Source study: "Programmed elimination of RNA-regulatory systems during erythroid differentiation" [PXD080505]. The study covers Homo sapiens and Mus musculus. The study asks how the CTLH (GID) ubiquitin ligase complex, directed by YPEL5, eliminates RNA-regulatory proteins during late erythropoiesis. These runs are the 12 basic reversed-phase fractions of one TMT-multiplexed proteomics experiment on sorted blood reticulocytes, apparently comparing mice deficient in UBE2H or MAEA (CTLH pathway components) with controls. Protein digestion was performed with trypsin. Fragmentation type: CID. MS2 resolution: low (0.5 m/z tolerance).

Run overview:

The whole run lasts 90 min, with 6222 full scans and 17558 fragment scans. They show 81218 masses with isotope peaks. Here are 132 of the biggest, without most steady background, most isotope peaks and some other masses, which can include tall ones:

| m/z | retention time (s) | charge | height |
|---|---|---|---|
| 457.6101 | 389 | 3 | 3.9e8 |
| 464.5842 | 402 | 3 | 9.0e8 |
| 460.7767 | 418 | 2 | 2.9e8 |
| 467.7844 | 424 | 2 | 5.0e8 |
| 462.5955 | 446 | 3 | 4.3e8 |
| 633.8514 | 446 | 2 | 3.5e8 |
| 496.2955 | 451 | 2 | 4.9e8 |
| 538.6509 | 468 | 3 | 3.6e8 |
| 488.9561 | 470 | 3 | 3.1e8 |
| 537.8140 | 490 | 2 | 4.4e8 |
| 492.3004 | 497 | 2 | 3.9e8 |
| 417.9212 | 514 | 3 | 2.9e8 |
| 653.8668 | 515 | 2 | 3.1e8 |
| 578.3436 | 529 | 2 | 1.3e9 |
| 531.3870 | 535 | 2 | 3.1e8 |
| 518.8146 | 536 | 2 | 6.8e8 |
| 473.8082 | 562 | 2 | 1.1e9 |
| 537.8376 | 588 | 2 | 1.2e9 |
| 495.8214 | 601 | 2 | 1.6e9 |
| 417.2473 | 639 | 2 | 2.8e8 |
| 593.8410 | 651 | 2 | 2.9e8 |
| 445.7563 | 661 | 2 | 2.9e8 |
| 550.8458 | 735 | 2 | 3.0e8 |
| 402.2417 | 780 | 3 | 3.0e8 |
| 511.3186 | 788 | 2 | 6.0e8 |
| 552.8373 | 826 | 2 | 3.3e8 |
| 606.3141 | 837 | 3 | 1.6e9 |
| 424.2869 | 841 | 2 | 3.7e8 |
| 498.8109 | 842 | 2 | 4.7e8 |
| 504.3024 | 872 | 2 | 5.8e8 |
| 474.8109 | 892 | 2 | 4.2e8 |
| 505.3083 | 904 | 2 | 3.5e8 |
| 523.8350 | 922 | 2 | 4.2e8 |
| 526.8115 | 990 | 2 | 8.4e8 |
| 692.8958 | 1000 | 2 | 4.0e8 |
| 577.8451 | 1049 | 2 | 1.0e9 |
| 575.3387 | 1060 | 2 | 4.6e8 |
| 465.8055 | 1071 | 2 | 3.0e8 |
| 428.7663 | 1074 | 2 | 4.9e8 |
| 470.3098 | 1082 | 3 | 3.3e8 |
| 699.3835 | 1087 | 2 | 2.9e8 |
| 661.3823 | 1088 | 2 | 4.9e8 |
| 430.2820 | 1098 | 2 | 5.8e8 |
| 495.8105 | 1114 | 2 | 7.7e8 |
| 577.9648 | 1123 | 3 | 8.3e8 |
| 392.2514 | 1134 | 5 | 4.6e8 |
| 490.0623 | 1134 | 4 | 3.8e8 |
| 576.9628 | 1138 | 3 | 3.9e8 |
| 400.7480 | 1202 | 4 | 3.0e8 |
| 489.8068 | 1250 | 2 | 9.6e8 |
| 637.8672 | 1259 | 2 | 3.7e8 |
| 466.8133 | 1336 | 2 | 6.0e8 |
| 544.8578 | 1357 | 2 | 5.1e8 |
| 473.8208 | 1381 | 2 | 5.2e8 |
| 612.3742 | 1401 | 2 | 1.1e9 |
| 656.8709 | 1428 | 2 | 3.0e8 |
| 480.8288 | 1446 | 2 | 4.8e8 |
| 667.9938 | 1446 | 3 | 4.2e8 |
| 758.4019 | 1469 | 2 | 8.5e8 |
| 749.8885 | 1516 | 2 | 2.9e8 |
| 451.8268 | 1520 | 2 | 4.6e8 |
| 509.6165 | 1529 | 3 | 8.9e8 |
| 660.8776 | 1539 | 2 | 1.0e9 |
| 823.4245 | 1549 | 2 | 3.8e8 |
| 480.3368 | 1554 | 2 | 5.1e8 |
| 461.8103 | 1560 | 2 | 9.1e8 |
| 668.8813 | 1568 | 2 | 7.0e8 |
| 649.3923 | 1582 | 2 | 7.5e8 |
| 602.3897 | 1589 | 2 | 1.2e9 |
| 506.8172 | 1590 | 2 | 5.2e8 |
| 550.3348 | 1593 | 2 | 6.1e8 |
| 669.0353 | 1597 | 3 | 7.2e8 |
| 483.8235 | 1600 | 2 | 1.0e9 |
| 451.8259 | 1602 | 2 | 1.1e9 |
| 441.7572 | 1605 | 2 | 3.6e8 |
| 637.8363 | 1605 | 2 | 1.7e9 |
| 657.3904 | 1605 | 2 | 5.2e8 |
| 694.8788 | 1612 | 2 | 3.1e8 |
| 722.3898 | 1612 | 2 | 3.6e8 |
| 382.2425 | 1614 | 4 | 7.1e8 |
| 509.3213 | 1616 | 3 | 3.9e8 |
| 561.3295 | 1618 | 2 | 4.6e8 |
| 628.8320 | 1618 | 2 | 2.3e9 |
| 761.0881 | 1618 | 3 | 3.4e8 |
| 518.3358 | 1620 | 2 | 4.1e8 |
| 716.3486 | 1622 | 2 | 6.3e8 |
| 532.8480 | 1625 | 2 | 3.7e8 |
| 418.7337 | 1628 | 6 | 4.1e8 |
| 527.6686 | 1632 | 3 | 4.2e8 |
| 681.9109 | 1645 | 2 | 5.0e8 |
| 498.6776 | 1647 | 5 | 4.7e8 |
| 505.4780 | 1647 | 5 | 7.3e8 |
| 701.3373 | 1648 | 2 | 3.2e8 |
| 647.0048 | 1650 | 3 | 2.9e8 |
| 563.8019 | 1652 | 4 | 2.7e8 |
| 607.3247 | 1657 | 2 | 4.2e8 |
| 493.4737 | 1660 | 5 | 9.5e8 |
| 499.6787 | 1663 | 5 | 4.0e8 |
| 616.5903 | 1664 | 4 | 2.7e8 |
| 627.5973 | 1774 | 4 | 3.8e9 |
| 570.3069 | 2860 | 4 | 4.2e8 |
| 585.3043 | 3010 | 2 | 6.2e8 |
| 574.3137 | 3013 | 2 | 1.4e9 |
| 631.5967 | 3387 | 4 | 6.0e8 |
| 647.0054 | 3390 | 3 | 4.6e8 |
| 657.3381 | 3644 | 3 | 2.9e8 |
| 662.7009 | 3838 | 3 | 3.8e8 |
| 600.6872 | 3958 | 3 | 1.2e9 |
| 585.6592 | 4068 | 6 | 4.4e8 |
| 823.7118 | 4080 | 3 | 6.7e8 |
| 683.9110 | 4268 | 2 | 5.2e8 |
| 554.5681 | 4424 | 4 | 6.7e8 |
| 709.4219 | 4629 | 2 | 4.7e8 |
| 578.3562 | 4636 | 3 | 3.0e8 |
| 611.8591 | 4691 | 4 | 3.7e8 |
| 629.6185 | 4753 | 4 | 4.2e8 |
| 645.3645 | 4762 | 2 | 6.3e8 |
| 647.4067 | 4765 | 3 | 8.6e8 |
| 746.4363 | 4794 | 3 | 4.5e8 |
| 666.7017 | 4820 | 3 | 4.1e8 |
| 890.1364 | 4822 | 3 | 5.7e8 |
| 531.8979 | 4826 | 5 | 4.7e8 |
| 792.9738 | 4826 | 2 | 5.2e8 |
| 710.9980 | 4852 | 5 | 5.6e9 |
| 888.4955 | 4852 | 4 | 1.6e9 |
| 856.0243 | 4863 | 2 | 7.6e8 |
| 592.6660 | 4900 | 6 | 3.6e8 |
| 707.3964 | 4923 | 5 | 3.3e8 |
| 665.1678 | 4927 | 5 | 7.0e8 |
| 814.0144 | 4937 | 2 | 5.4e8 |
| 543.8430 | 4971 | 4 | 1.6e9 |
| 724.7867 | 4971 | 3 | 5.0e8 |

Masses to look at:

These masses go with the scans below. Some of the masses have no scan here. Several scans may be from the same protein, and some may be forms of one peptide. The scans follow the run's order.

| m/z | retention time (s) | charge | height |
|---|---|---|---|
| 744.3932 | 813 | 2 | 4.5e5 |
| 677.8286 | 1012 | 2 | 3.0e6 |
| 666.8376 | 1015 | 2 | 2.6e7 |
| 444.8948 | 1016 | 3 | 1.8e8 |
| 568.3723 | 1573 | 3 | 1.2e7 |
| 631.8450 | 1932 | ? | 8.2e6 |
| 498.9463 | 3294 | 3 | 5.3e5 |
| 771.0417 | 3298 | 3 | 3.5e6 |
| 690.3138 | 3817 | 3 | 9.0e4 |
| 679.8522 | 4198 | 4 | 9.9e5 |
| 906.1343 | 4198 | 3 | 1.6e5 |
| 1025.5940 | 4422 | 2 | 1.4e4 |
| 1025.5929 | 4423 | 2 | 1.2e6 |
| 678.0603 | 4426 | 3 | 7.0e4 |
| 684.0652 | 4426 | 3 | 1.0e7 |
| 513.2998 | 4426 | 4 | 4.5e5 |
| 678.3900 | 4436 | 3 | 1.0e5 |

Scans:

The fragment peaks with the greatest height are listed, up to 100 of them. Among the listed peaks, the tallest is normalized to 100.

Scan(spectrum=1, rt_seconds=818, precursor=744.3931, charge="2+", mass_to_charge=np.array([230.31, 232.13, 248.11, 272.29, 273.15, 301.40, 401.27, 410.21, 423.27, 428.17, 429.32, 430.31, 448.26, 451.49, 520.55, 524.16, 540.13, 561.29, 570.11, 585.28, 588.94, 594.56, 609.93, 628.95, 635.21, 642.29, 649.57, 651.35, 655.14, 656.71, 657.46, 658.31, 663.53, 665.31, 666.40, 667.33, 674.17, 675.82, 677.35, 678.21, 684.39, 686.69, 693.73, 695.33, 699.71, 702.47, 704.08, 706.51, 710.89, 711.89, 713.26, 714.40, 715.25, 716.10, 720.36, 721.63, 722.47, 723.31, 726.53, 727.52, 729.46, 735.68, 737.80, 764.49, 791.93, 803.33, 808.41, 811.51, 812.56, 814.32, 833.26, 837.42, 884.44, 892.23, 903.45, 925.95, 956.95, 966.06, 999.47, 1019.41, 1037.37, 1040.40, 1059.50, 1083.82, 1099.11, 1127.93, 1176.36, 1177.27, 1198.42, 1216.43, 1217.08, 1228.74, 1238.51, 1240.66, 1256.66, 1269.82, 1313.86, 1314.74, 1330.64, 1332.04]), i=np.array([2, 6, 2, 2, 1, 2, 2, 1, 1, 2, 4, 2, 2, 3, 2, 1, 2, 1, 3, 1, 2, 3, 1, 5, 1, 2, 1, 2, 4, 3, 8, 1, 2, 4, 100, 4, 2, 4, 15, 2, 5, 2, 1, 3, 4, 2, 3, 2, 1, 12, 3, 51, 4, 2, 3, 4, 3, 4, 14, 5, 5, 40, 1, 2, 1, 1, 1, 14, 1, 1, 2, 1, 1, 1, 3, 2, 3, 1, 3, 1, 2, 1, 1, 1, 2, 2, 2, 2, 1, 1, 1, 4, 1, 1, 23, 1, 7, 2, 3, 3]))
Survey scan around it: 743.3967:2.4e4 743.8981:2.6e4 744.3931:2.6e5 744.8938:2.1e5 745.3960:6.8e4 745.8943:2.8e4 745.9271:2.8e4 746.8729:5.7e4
Candidates, best first: {"[+229.1629]-AQPEHIISEGR with a sodium ion in place of a proton (+21.982 Da) (unlocalised)": "90%"}
From: 3-mercaptopyruvate sulfurtransferase (Mpst, Q99J99)
Assignments: 735.68 p-18^2, 1256.66 b9, 677.35 b4, 811.51 y7, 232.13 y2, 429.32 b2, 1228.74 a9, 678.21 b4 isotope, 812.56 y7 isotope

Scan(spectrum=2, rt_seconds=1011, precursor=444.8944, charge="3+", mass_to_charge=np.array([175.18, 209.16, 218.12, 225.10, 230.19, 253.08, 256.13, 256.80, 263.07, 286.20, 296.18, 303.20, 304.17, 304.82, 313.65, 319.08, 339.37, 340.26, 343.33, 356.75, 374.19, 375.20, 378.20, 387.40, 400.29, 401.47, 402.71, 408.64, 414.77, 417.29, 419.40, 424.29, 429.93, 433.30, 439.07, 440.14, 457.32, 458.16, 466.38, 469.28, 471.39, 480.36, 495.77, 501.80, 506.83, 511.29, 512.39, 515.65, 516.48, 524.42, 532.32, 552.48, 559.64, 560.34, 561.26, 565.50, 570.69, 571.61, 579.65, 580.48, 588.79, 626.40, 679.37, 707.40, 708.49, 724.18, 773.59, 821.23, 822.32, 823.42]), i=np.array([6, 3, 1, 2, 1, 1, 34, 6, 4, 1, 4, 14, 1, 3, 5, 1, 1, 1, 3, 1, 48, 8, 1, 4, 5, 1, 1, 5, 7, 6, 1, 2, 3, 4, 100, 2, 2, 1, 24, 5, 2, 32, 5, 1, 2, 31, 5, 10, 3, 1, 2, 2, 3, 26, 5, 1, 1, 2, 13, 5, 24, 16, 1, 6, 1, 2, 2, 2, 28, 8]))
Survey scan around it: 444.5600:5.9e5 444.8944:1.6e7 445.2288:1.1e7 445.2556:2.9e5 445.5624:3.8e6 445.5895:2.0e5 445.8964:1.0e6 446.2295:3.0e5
Candidates, best first: {"[+229.1629]-LGC[+57.0215]FDHAQR": "99%"}
From: (E3-independent) E2 ubiquitin-conjugating enzyme UBE2O (Ube2o, Q6ZPJ3)
Assignments: 439.07 p-18^3, 374.19 y3, 256.13 y4^2, 480.36 b6^2, 511.29 y4, 822.32 b5, 560.34 b3, 626.40 y5, 303.20 y2, 579.65 b8^2, 515.65 b7^2, 375.20 y3 isotope, 823.42 b5 isotope, 707.40 b4, 175.18 y1, 400.29 b2, 495.77 y8^2, 561.26 b3 isotope, 313.65 y5^2, 512.39 y4 isotope, 387.40 y6^2, 343.33 b1, 532.32 a3, 401.47 b2 isotope, 708.49 b4 isotope

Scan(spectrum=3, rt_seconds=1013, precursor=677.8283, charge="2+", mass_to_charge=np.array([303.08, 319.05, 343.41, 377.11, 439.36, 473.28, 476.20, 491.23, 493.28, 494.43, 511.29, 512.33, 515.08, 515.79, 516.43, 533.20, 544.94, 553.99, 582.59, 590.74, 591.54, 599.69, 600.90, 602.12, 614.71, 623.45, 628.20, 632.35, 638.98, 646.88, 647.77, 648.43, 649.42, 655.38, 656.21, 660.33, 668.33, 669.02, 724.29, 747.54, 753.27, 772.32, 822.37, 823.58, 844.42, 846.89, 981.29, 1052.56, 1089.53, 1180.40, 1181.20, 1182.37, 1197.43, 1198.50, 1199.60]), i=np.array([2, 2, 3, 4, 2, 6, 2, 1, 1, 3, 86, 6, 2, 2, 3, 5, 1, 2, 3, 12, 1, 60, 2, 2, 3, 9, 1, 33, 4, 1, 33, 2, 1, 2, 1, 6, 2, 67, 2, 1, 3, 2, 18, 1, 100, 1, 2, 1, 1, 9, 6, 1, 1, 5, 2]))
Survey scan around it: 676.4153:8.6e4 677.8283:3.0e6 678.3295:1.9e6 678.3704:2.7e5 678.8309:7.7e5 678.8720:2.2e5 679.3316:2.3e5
Relative to scan 2, the neutral mass is about 21.98 Da heavier. Recurring here: scan 2's b1 and y4. Shifted by that mass, divided by the ion's charge: scan 2's b5 to 844.42, b8^2 to 590.74.
Candidates, best first: {"[+229.1629]-LGC[+57.0215]FDHAQR plus a sodium ion in place of a proton (+21.982 Da), site not determined": "90%"}
From: (E3-independent) E2 ubiquitin-conjugating enzyme UBE2O (Ube2o, Q6ZPJ3)
Assignments: 844.42 b5, 511.29 y4, 669.02 p-18^2, 590.74 b8^2, 1180.40 b8, 1181.20 b8 isotope, 512.33 y4 isotope, 343.41 b1, 494.43 y4-17

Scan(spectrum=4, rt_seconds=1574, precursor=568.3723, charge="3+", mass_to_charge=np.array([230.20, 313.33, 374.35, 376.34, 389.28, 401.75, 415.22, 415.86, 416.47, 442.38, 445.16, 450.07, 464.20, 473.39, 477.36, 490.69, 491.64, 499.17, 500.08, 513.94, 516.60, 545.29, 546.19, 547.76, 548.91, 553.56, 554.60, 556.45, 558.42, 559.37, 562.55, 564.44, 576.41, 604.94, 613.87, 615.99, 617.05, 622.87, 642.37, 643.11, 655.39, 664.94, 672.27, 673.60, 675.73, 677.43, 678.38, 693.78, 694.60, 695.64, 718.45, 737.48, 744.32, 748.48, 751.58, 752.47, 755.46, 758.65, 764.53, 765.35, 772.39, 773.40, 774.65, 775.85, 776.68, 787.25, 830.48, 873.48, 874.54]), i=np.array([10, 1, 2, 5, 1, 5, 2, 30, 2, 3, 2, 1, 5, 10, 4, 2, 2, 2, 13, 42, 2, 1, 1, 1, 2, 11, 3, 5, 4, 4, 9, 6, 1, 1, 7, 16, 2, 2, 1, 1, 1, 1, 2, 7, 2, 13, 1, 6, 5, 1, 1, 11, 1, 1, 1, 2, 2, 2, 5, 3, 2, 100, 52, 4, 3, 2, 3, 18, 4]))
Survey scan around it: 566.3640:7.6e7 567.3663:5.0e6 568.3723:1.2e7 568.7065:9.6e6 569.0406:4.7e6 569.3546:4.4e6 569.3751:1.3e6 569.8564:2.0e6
Candidates, best first: {"[+229.1629]-SGVK[+229.1629]PVLSTK[+229.1629]": "99%"}
From: (E3-independent) E2 ubiquitin-conjugating enzyme UBE2O (Ube2o, Q6ZPJ3)
Assignments: 513.94 b6^2, 415.86 b4^2, 873.48 y6, 615.99 y7^2, 677.43 y4, 473.39 b3, 562.55 p-18^3, 613.87 b8^2, 564.44 y3, 376.34 y1, 874.54 y6 isotope, 477.36 y2, 374.35 b2, 678.38 y4 isotope

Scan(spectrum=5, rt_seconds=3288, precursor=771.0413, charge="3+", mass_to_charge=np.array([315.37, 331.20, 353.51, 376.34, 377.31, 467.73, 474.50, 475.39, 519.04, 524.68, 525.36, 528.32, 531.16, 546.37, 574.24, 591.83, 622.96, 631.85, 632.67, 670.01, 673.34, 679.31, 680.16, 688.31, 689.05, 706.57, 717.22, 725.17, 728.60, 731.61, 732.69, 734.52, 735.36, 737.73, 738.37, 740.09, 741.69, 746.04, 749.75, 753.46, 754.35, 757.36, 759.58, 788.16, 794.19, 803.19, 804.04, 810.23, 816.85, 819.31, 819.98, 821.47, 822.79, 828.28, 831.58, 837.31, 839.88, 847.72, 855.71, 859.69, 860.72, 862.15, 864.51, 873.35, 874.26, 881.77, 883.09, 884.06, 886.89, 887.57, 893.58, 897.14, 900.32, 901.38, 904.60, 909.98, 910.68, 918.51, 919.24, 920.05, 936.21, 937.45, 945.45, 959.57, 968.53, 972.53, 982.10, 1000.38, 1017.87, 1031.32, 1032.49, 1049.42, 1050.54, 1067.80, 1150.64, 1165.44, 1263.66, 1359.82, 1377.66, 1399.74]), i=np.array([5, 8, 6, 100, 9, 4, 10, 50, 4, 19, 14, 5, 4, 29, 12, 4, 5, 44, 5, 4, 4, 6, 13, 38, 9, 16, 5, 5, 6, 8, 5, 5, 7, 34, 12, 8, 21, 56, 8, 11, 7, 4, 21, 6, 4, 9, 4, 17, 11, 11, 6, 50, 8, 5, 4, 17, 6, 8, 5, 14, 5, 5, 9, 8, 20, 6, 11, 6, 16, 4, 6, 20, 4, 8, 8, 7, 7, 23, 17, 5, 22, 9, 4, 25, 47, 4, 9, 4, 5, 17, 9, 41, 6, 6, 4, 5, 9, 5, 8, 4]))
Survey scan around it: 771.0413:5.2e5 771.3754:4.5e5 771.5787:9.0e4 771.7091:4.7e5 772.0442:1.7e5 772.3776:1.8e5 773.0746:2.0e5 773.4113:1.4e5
Candidates, best first: {"STDSQC[+57.0215]GTVIDVNIDC[+57.0215]AVK[+229.1629]": "99%"}
From: (E3-independent) E2 ubiquitin-conjugating enzyme UBE2O (Ube2o, Q6ZPJ3)
Assignments: 376.34 y1, 746.04 b14^2, 821.47 y5, 475.39 y2, 968.53 b18^2, 631.85 y9^2, 1049.42 b10, 688.31 y10^2, 737.73 y11^2, 546.37 y3, 959.57 b18-18^2, 897.14 y14^2, 919.24 b17^2, 837.31 b8, 706.57 y4, 525.36 b10^2, 816.85 y13^2, 819.31 b8-18, 377.31 y1 isotope, 1263.66 b12, 1377.66 b13, 679.31 b6, 1050.54 b10 isotope

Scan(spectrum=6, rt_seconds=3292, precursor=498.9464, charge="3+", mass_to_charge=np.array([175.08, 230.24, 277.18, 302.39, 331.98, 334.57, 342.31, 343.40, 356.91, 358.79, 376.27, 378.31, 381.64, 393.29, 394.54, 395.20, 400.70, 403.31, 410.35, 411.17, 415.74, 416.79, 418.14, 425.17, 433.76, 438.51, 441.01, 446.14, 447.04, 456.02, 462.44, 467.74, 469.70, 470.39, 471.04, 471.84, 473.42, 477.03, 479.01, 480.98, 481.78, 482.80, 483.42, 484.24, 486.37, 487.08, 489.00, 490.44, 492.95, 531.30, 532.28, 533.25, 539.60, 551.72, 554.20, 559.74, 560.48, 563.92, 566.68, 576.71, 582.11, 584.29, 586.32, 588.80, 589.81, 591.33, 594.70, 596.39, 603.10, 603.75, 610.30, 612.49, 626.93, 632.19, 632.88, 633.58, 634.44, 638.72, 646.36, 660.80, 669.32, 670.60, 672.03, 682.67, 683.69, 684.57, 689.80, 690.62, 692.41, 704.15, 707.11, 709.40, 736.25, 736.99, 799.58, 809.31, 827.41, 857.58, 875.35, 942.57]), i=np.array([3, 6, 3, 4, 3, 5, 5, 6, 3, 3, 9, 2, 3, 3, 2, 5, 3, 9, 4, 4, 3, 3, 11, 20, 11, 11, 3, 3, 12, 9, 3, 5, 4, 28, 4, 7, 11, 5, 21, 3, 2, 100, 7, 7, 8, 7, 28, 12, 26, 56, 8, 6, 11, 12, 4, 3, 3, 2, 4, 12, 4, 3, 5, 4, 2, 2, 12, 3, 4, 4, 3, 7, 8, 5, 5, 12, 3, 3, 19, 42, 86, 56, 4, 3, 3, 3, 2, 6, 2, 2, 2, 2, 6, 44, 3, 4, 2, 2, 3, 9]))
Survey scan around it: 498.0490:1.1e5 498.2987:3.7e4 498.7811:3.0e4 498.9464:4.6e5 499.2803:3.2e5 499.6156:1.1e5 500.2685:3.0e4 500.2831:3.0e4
Candidates, best first: {"[+229.1629]-LLFSHDLVSGR, carrying a sodium ion in place of a proton (+21.982 Da) at an undetermined site": "90%"}
From: (E3-independent) E2 ubiquitin-conjugating enzyme UBE2O (Ube2o, Q6ZPJ3)
Assignments: 482.80 b6^2, 531.30 y5, 660.80 b10^2, 492.95 p-18^3, 447.04 y8^2, 576.71 y10^2, 418.14 y4, 539.60 b7^2, 403.31 y7^2, 532.28 y5 isotope, 343.40 b1, 175.08 y1, 827.41 b5

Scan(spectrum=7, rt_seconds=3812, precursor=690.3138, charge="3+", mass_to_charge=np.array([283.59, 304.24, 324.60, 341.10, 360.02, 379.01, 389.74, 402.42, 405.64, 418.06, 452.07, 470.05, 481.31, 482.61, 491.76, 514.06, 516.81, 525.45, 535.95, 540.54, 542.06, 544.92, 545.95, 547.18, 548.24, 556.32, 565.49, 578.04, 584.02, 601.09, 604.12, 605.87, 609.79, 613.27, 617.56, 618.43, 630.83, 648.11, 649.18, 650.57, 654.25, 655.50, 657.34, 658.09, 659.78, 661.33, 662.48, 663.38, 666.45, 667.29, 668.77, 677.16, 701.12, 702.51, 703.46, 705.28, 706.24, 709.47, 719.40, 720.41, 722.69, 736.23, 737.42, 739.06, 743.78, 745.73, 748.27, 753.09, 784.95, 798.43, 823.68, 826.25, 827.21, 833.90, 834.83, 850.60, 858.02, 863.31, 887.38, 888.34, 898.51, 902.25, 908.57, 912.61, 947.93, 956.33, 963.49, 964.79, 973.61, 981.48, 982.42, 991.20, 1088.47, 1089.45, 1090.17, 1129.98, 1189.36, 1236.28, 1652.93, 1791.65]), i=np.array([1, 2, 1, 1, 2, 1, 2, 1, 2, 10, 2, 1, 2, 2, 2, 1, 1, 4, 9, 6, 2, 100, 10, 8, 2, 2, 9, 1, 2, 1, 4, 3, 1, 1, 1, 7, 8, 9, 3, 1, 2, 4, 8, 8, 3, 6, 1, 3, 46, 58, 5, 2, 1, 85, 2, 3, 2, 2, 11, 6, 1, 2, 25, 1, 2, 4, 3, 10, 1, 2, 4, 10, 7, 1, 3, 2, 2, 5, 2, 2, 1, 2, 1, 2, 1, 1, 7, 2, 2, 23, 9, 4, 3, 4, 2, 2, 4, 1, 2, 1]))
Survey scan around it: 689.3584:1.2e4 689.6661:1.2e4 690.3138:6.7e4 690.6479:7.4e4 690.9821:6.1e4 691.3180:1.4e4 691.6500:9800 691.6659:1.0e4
Candidates, best first: {"SC[+57.0215]GLFTAPFPQDSDELER": "99%"}
From: E3 ubiquitin-protein ligase HECTD1 (Hectd1, Q69ZR2)
Assignments: 544.92 y9^2, 702.51 y12^2, 667.29 y11^2, 666.45 b6, 737.42 b7, 981.48 b9, 719.40 b7-18, 826.25 y14^2, 753.09 y13^2, 418.06 b4, 565.49 b5, 982.42 b9 isotope, 535.95 y9-18^2, 963.49 b9-18, 618.43 y10^2, 720.41 b7-18 isotope, 863.31 y7, 748.27 y6, 1088.47 y9, 304.24 y2

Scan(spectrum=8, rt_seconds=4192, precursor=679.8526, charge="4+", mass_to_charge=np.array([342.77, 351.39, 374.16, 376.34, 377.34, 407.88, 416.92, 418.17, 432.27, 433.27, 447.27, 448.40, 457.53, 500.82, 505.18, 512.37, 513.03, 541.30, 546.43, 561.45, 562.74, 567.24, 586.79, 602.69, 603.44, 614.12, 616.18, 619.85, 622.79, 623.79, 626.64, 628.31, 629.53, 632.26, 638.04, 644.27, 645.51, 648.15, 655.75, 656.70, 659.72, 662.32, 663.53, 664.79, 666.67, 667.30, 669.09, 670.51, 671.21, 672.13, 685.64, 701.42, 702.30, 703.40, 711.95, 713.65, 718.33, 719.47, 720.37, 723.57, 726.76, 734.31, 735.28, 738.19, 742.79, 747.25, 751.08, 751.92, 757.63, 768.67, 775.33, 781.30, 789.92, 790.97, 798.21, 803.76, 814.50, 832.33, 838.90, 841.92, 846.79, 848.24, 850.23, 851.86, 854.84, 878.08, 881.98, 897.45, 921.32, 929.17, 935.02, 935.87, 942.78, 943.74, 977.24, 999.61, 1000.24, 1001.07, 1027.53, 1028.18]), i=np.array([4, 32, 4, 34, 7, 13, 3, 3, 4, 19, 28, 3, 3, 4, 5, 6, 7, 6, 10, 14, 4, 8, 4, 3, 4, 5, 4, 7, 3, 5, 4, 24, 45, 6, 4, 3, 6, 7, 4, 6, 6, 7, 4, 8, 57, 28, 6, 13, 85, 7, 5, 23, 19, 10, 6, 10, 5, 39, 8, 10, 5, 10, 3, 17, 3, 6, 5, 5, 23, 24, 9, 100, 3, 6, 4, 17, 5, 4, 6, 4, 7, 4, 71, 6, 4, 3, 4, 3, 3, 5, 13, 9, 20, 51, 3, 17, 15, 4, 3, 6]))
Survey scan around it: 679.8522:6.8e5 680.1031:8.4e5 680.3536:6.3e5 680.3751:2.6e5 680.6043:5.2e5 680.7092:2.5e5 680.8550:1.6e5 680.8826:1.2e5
Candidates, best first: {"[+229.1629]-HQHDFDENGIIYWIGTNAK[+229.1629]": "99%"}
From: E3 ubiquitin-protein ligase HECTD1 (Hectd1, Q69ZR2)
Assignments: 781.30 b18^3, 850.23 b12^2, 666.67 b14^3, 719.47 y5, 376.34 y1, 447.27 y2, 768.67 b11^2, 701.42 y5-18, 757.63 b17^3, 999.61 b14^2, 561.45 y3, 720.37 y5 isotope, 377.34 y1 isotope, 448.40 y2 isotope

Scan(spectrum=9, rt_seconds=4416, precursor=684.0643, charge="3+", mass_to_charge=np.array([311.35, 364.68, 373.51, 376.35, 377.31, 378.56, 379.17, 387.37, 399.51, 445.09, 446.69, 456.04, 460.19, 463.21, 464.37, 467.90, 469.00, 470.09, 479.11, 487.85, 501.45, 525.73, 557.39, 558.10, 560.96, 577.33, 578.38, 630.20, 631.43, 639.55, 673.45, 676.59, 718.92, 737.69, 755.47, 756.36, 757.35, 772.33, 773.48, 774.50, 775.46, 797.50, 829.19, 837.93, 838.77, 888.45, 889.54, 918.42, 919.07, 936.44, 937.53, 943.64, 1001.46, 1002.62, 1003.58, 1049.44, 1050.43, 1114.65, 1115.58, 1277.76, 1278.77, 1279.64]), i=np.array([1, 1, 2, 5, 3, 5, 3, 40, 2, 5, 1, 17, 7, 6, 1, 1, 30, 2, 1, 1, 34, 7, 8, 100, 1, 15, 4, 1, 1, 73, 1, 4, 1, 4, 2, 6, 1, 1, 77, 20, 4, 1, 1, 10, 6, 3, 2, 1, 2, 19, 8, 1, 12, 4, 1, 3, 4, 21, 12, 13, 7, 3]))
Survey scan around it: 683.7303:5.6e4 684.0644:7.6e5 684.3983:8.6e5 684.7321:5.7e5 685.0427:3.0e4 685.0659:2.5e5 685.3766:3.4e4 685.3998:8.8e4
Candidates, best first: {"[+229.1629]-LIGTNC[+57.0215]IIYPVNSK[+229.1629]": "99%"}
From: (E3-independent) E2 ubiquitin-conjugating enzyme UBE2O (Ube2o, Q6ZPJ3)
Assignments: 558.10 b8^2, 773.48 y5, 639.55 b9^2, 387.37 y5^2, 501.45 b7^2, 469.00 y6^2, 1114.65 b8, 774.50 y5 isotope, 936.44 y6, 456.04 b2, 577.33 y3, 1277.76 b9, 1001.46 b7, 1115.58 b8 isotope, 837.93 b13^2, 937.53 y6 isotope, 1278.77 b9 isotope, 463.21 y2, 756.36 y5-17, 376.35 y1, 1002.62 b7 isotope, 578.38 y3 isotope, 737.69 b11^2, 676.59 y4, 888.45 b6, 1049.44 y7, 889.54 b6 isotope, 464.37 y2 isotope, 757.35 y5-17 isotope

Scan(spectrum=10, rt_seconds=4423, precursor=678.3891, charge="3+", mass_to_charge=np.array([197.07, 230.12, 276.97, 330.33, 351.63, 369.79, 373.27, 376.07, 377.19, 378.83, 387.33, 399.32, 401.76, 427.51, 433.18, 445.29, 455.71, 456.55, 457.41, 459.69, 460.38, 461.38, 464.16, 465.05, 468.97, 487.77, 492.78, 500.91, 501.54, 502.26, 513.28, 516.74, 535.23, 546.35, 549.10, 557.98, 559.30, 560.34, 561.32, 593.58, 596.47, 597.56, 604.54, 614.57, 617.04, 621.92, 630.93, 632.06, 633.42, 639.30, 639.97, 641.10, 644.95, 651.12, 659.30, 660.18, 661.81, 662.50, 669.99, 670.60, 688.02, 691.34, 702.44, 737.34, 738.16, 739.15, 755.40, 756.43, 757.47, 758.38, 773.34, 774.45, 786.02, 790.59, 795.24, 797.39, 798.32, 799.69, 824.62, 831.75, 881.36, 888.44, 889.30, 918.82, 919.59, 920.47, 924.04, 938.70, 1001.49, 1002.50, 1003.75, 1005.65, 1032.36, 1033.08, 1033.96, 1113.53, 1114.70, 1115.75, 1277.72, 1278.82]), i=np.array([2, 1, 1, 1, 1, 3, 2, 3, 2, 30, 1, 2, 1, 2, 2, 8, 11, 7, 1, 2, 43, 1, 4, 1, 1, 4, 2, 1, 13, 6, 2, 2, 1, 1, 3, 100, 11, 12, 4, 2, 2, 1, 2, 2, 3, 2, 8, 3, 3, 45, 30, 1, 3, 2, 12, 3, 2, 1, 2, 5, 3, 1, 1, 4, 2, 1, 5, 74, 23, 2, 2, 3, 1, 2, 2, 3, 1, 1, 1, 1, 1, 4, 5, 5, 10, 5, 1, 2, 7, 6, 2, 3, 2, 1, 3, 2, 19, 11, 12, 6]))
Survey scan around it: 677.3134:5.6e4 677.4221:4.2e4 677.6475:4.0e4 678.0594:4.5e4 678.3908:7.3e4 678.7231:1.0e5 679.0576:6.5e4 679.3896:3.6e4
Compared with scan 9, this peptide measures about 17.03 Da lighter. The peaks in common include that scan's b6, b7, b7^2, b8, b8^2, b9, b9^2 and b11^2. Moved by the same mass, divided by the ion's charge: scan 9's y3 to 560.34, y4 to 659.30, y5 to 756.43, y5^2 to 378.83, y6 to 919.59.
Candidates, best first: {"[+229.1629]-LIGTNC[+57.0215]IIYPVN[-17.0265]SK[+229.1629]": "75%", "other": "25%"}
From: (E3-independent) E2 ubiquitin-conjugating enzyme UBE2O (Ube2o, Q6ZPJ3), if the peptide is right
Assignments: 557.98 b8^2, 756.43 y5, 639.30 b9^2, 460.38 y6^2, 378.83 y5^2, 757.47 y5 isotope, 1114.70 b8, 501.54 b7^2, 659.30 y4, 560.34 y3, 1277.72 b9, 1115.75 b8 isotope, 919.59 y6, 445.29 y2-18, 1001.49 b7, 1278.82 b9 isotope, 920.47 y6 isotope, 737.34 b11^2, 561.32 y3 isotope, 888.44 b6, 660.18 y4 isotope, 688.02 b10^2

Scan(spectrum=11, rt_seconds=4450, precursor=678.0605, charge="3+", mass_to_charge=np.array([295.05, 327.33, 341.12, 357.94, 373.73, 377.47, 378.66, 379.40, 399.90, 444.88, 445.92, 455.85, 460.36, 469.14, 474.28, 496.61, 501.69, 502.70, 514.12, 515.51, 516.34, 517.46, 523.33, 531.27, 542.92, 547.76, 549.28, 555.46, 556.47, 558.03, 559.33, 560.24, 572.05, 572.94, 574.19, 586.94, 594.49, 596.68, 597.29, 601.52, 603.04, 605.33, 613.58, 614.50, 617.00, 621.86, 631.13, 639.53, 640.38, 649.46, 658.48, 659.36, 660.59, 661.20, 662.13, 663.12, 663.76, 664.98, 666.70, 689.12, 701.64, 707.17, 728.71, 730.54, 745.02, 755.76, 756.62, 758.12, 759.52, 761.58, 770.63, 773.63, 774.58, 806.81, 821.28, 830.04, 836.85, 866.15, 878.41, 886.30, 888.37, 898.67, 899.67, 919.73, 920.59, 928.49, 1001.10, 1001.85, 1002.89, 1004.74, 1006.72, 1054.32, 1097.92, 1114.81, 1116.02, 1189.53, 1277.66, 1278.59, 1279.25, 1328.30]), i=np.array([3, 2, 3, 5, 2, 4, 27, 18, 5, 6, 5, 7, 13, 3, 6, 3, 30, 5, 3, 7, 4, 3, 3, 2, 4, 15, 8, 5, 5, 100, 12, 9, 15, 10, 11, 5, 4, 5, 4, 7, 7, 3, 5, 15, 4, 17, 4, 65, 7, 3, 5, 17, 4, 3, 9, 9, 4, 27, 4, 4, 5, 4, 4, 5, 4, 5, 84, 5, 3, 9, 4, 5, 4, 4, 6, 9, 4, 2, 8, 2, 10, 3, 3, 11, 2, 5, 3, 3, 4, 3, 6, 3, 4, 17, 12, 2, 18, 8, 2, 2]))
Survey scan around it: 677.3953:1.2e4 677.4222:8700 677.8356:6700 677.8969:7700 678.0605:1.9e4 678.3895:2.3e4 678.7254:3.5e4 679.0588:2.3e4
Candidates, best first: {"[+229.1629]-LIGTNC[+57.0215]IIYPVNS[-18.0106]K[+229.1629]": "40%", "other": "60%"}
From: (E3-independent) E2 ubiquitin-conjugating enzyme UBE2O (Ube2o, Q6ZPJ3), if the peptide is right
Assignments: 558.03 b8^2, 639.53 b9^2, 501.69 b7^2, 1277.66 b9, 1114.81 b8, 614.50 b4, 559.33 y3, 888.37 b6, 1278.59 b9 isotope, 658.48 y4

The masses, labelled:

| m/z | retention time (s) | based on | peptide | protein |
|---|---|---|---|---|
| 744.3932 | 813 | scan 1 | [+229.1629]-AQPEHIISEGR plus a sodium ion in place of a proton (+21.982 Da), site not determined | Mpst |
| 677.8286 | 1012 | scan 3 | [+229.1629]-LGC[+57.0215]FDHAQR plus a sodium ion in place of a proton (+21.982 Da), site not determined | Ube2o |
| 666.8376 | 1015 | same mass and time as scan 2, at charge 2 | [+229.1629]-LGC[+57.0215]FDHAQR | Ube2o |
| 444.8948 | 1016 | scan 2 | [+229.1629]-LGC[+57.0215]FDHAQR | Ube2o |
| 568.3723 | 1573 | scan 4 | [+229.1629]-SGVK[+229.1629]PVLSTK[+229.1629] | Ube2o |
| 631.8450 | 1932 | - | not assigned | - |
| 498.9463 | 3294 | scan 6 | [+229.1629]-LLFSHDLVSGR with a sodium ion in place of a proton (+21.982 Da); the site is not settled | Ube2o |
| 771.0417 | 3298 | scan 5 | STDSQC[+57.0215]GTVIDVNIDC[+57.0215]AVK[+229.1629] | Ube2o |
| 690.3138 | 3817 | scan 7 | SC[+57.0215]GLFTAPFPQDSDELER | Hectd1 |
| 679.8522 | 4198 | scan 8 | [+229.1629]-HQHDFDENGIIYWIGTNAK[+229.1629] | Hectd1 |
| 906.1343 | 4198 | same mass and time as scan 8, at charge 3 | [+229.1629]-HQHDFDENGIIYWIGTNAK[+229.1629] | Hectd1 |
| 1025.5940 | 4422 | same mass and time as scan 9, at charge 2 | [+229.1629]-LIGTNC[+57.0215]IIYPVNSK[+229.1629] | Ube2o |
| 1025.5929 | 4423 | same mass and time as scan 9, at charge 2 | [+229.1629]-LIGTNC[+57.0215]IIYPVNSK[+229.1629] | Ube2o |
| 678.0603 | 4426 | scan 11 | [+229.1629]-LIGTNC[+57.0215]IIYPVNS[-18.0106]K[+229.1629] (only a guess) | Ube2o, if the peptide is right |
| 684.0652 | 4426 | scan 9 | [+229.1629]-LIGTNC[+57.0215]IIYPVNSK[+229.1629] | Ube2o |
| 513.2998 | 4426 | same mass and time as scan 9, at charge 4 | [+229.1629]-LIGTNC[+57.0215]IIYPVNSK[+229.1629] | Ube2o |
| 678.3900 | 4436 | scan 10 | [+229.1629]-LIGTNC[+57.0215]IIYPVN[-17.0265]SK[+229.1629] (uncertain) | Ube2o, if the peptide is right |

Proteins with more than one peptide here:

- Scans 2, 3, 4, 5, 6 and 9: 5 peptides of (E3-independent) E2 ubiquitin-conjugating enzyme UBE2O (Ube2o, Q6ZPJ3). These scans cover residues 54-64, 153-185, 275-284 and 334-342 of its 1288 residues. Scans 10 and 11 may belong here too.
- Scans 7 and 8: 2 peptides of E3 ubiquitin-protein ligase HECTD1 (Hectd1, Q69ZR2). These scans cover residues 1072-1090 and 2228-2245 of its 2618 residues.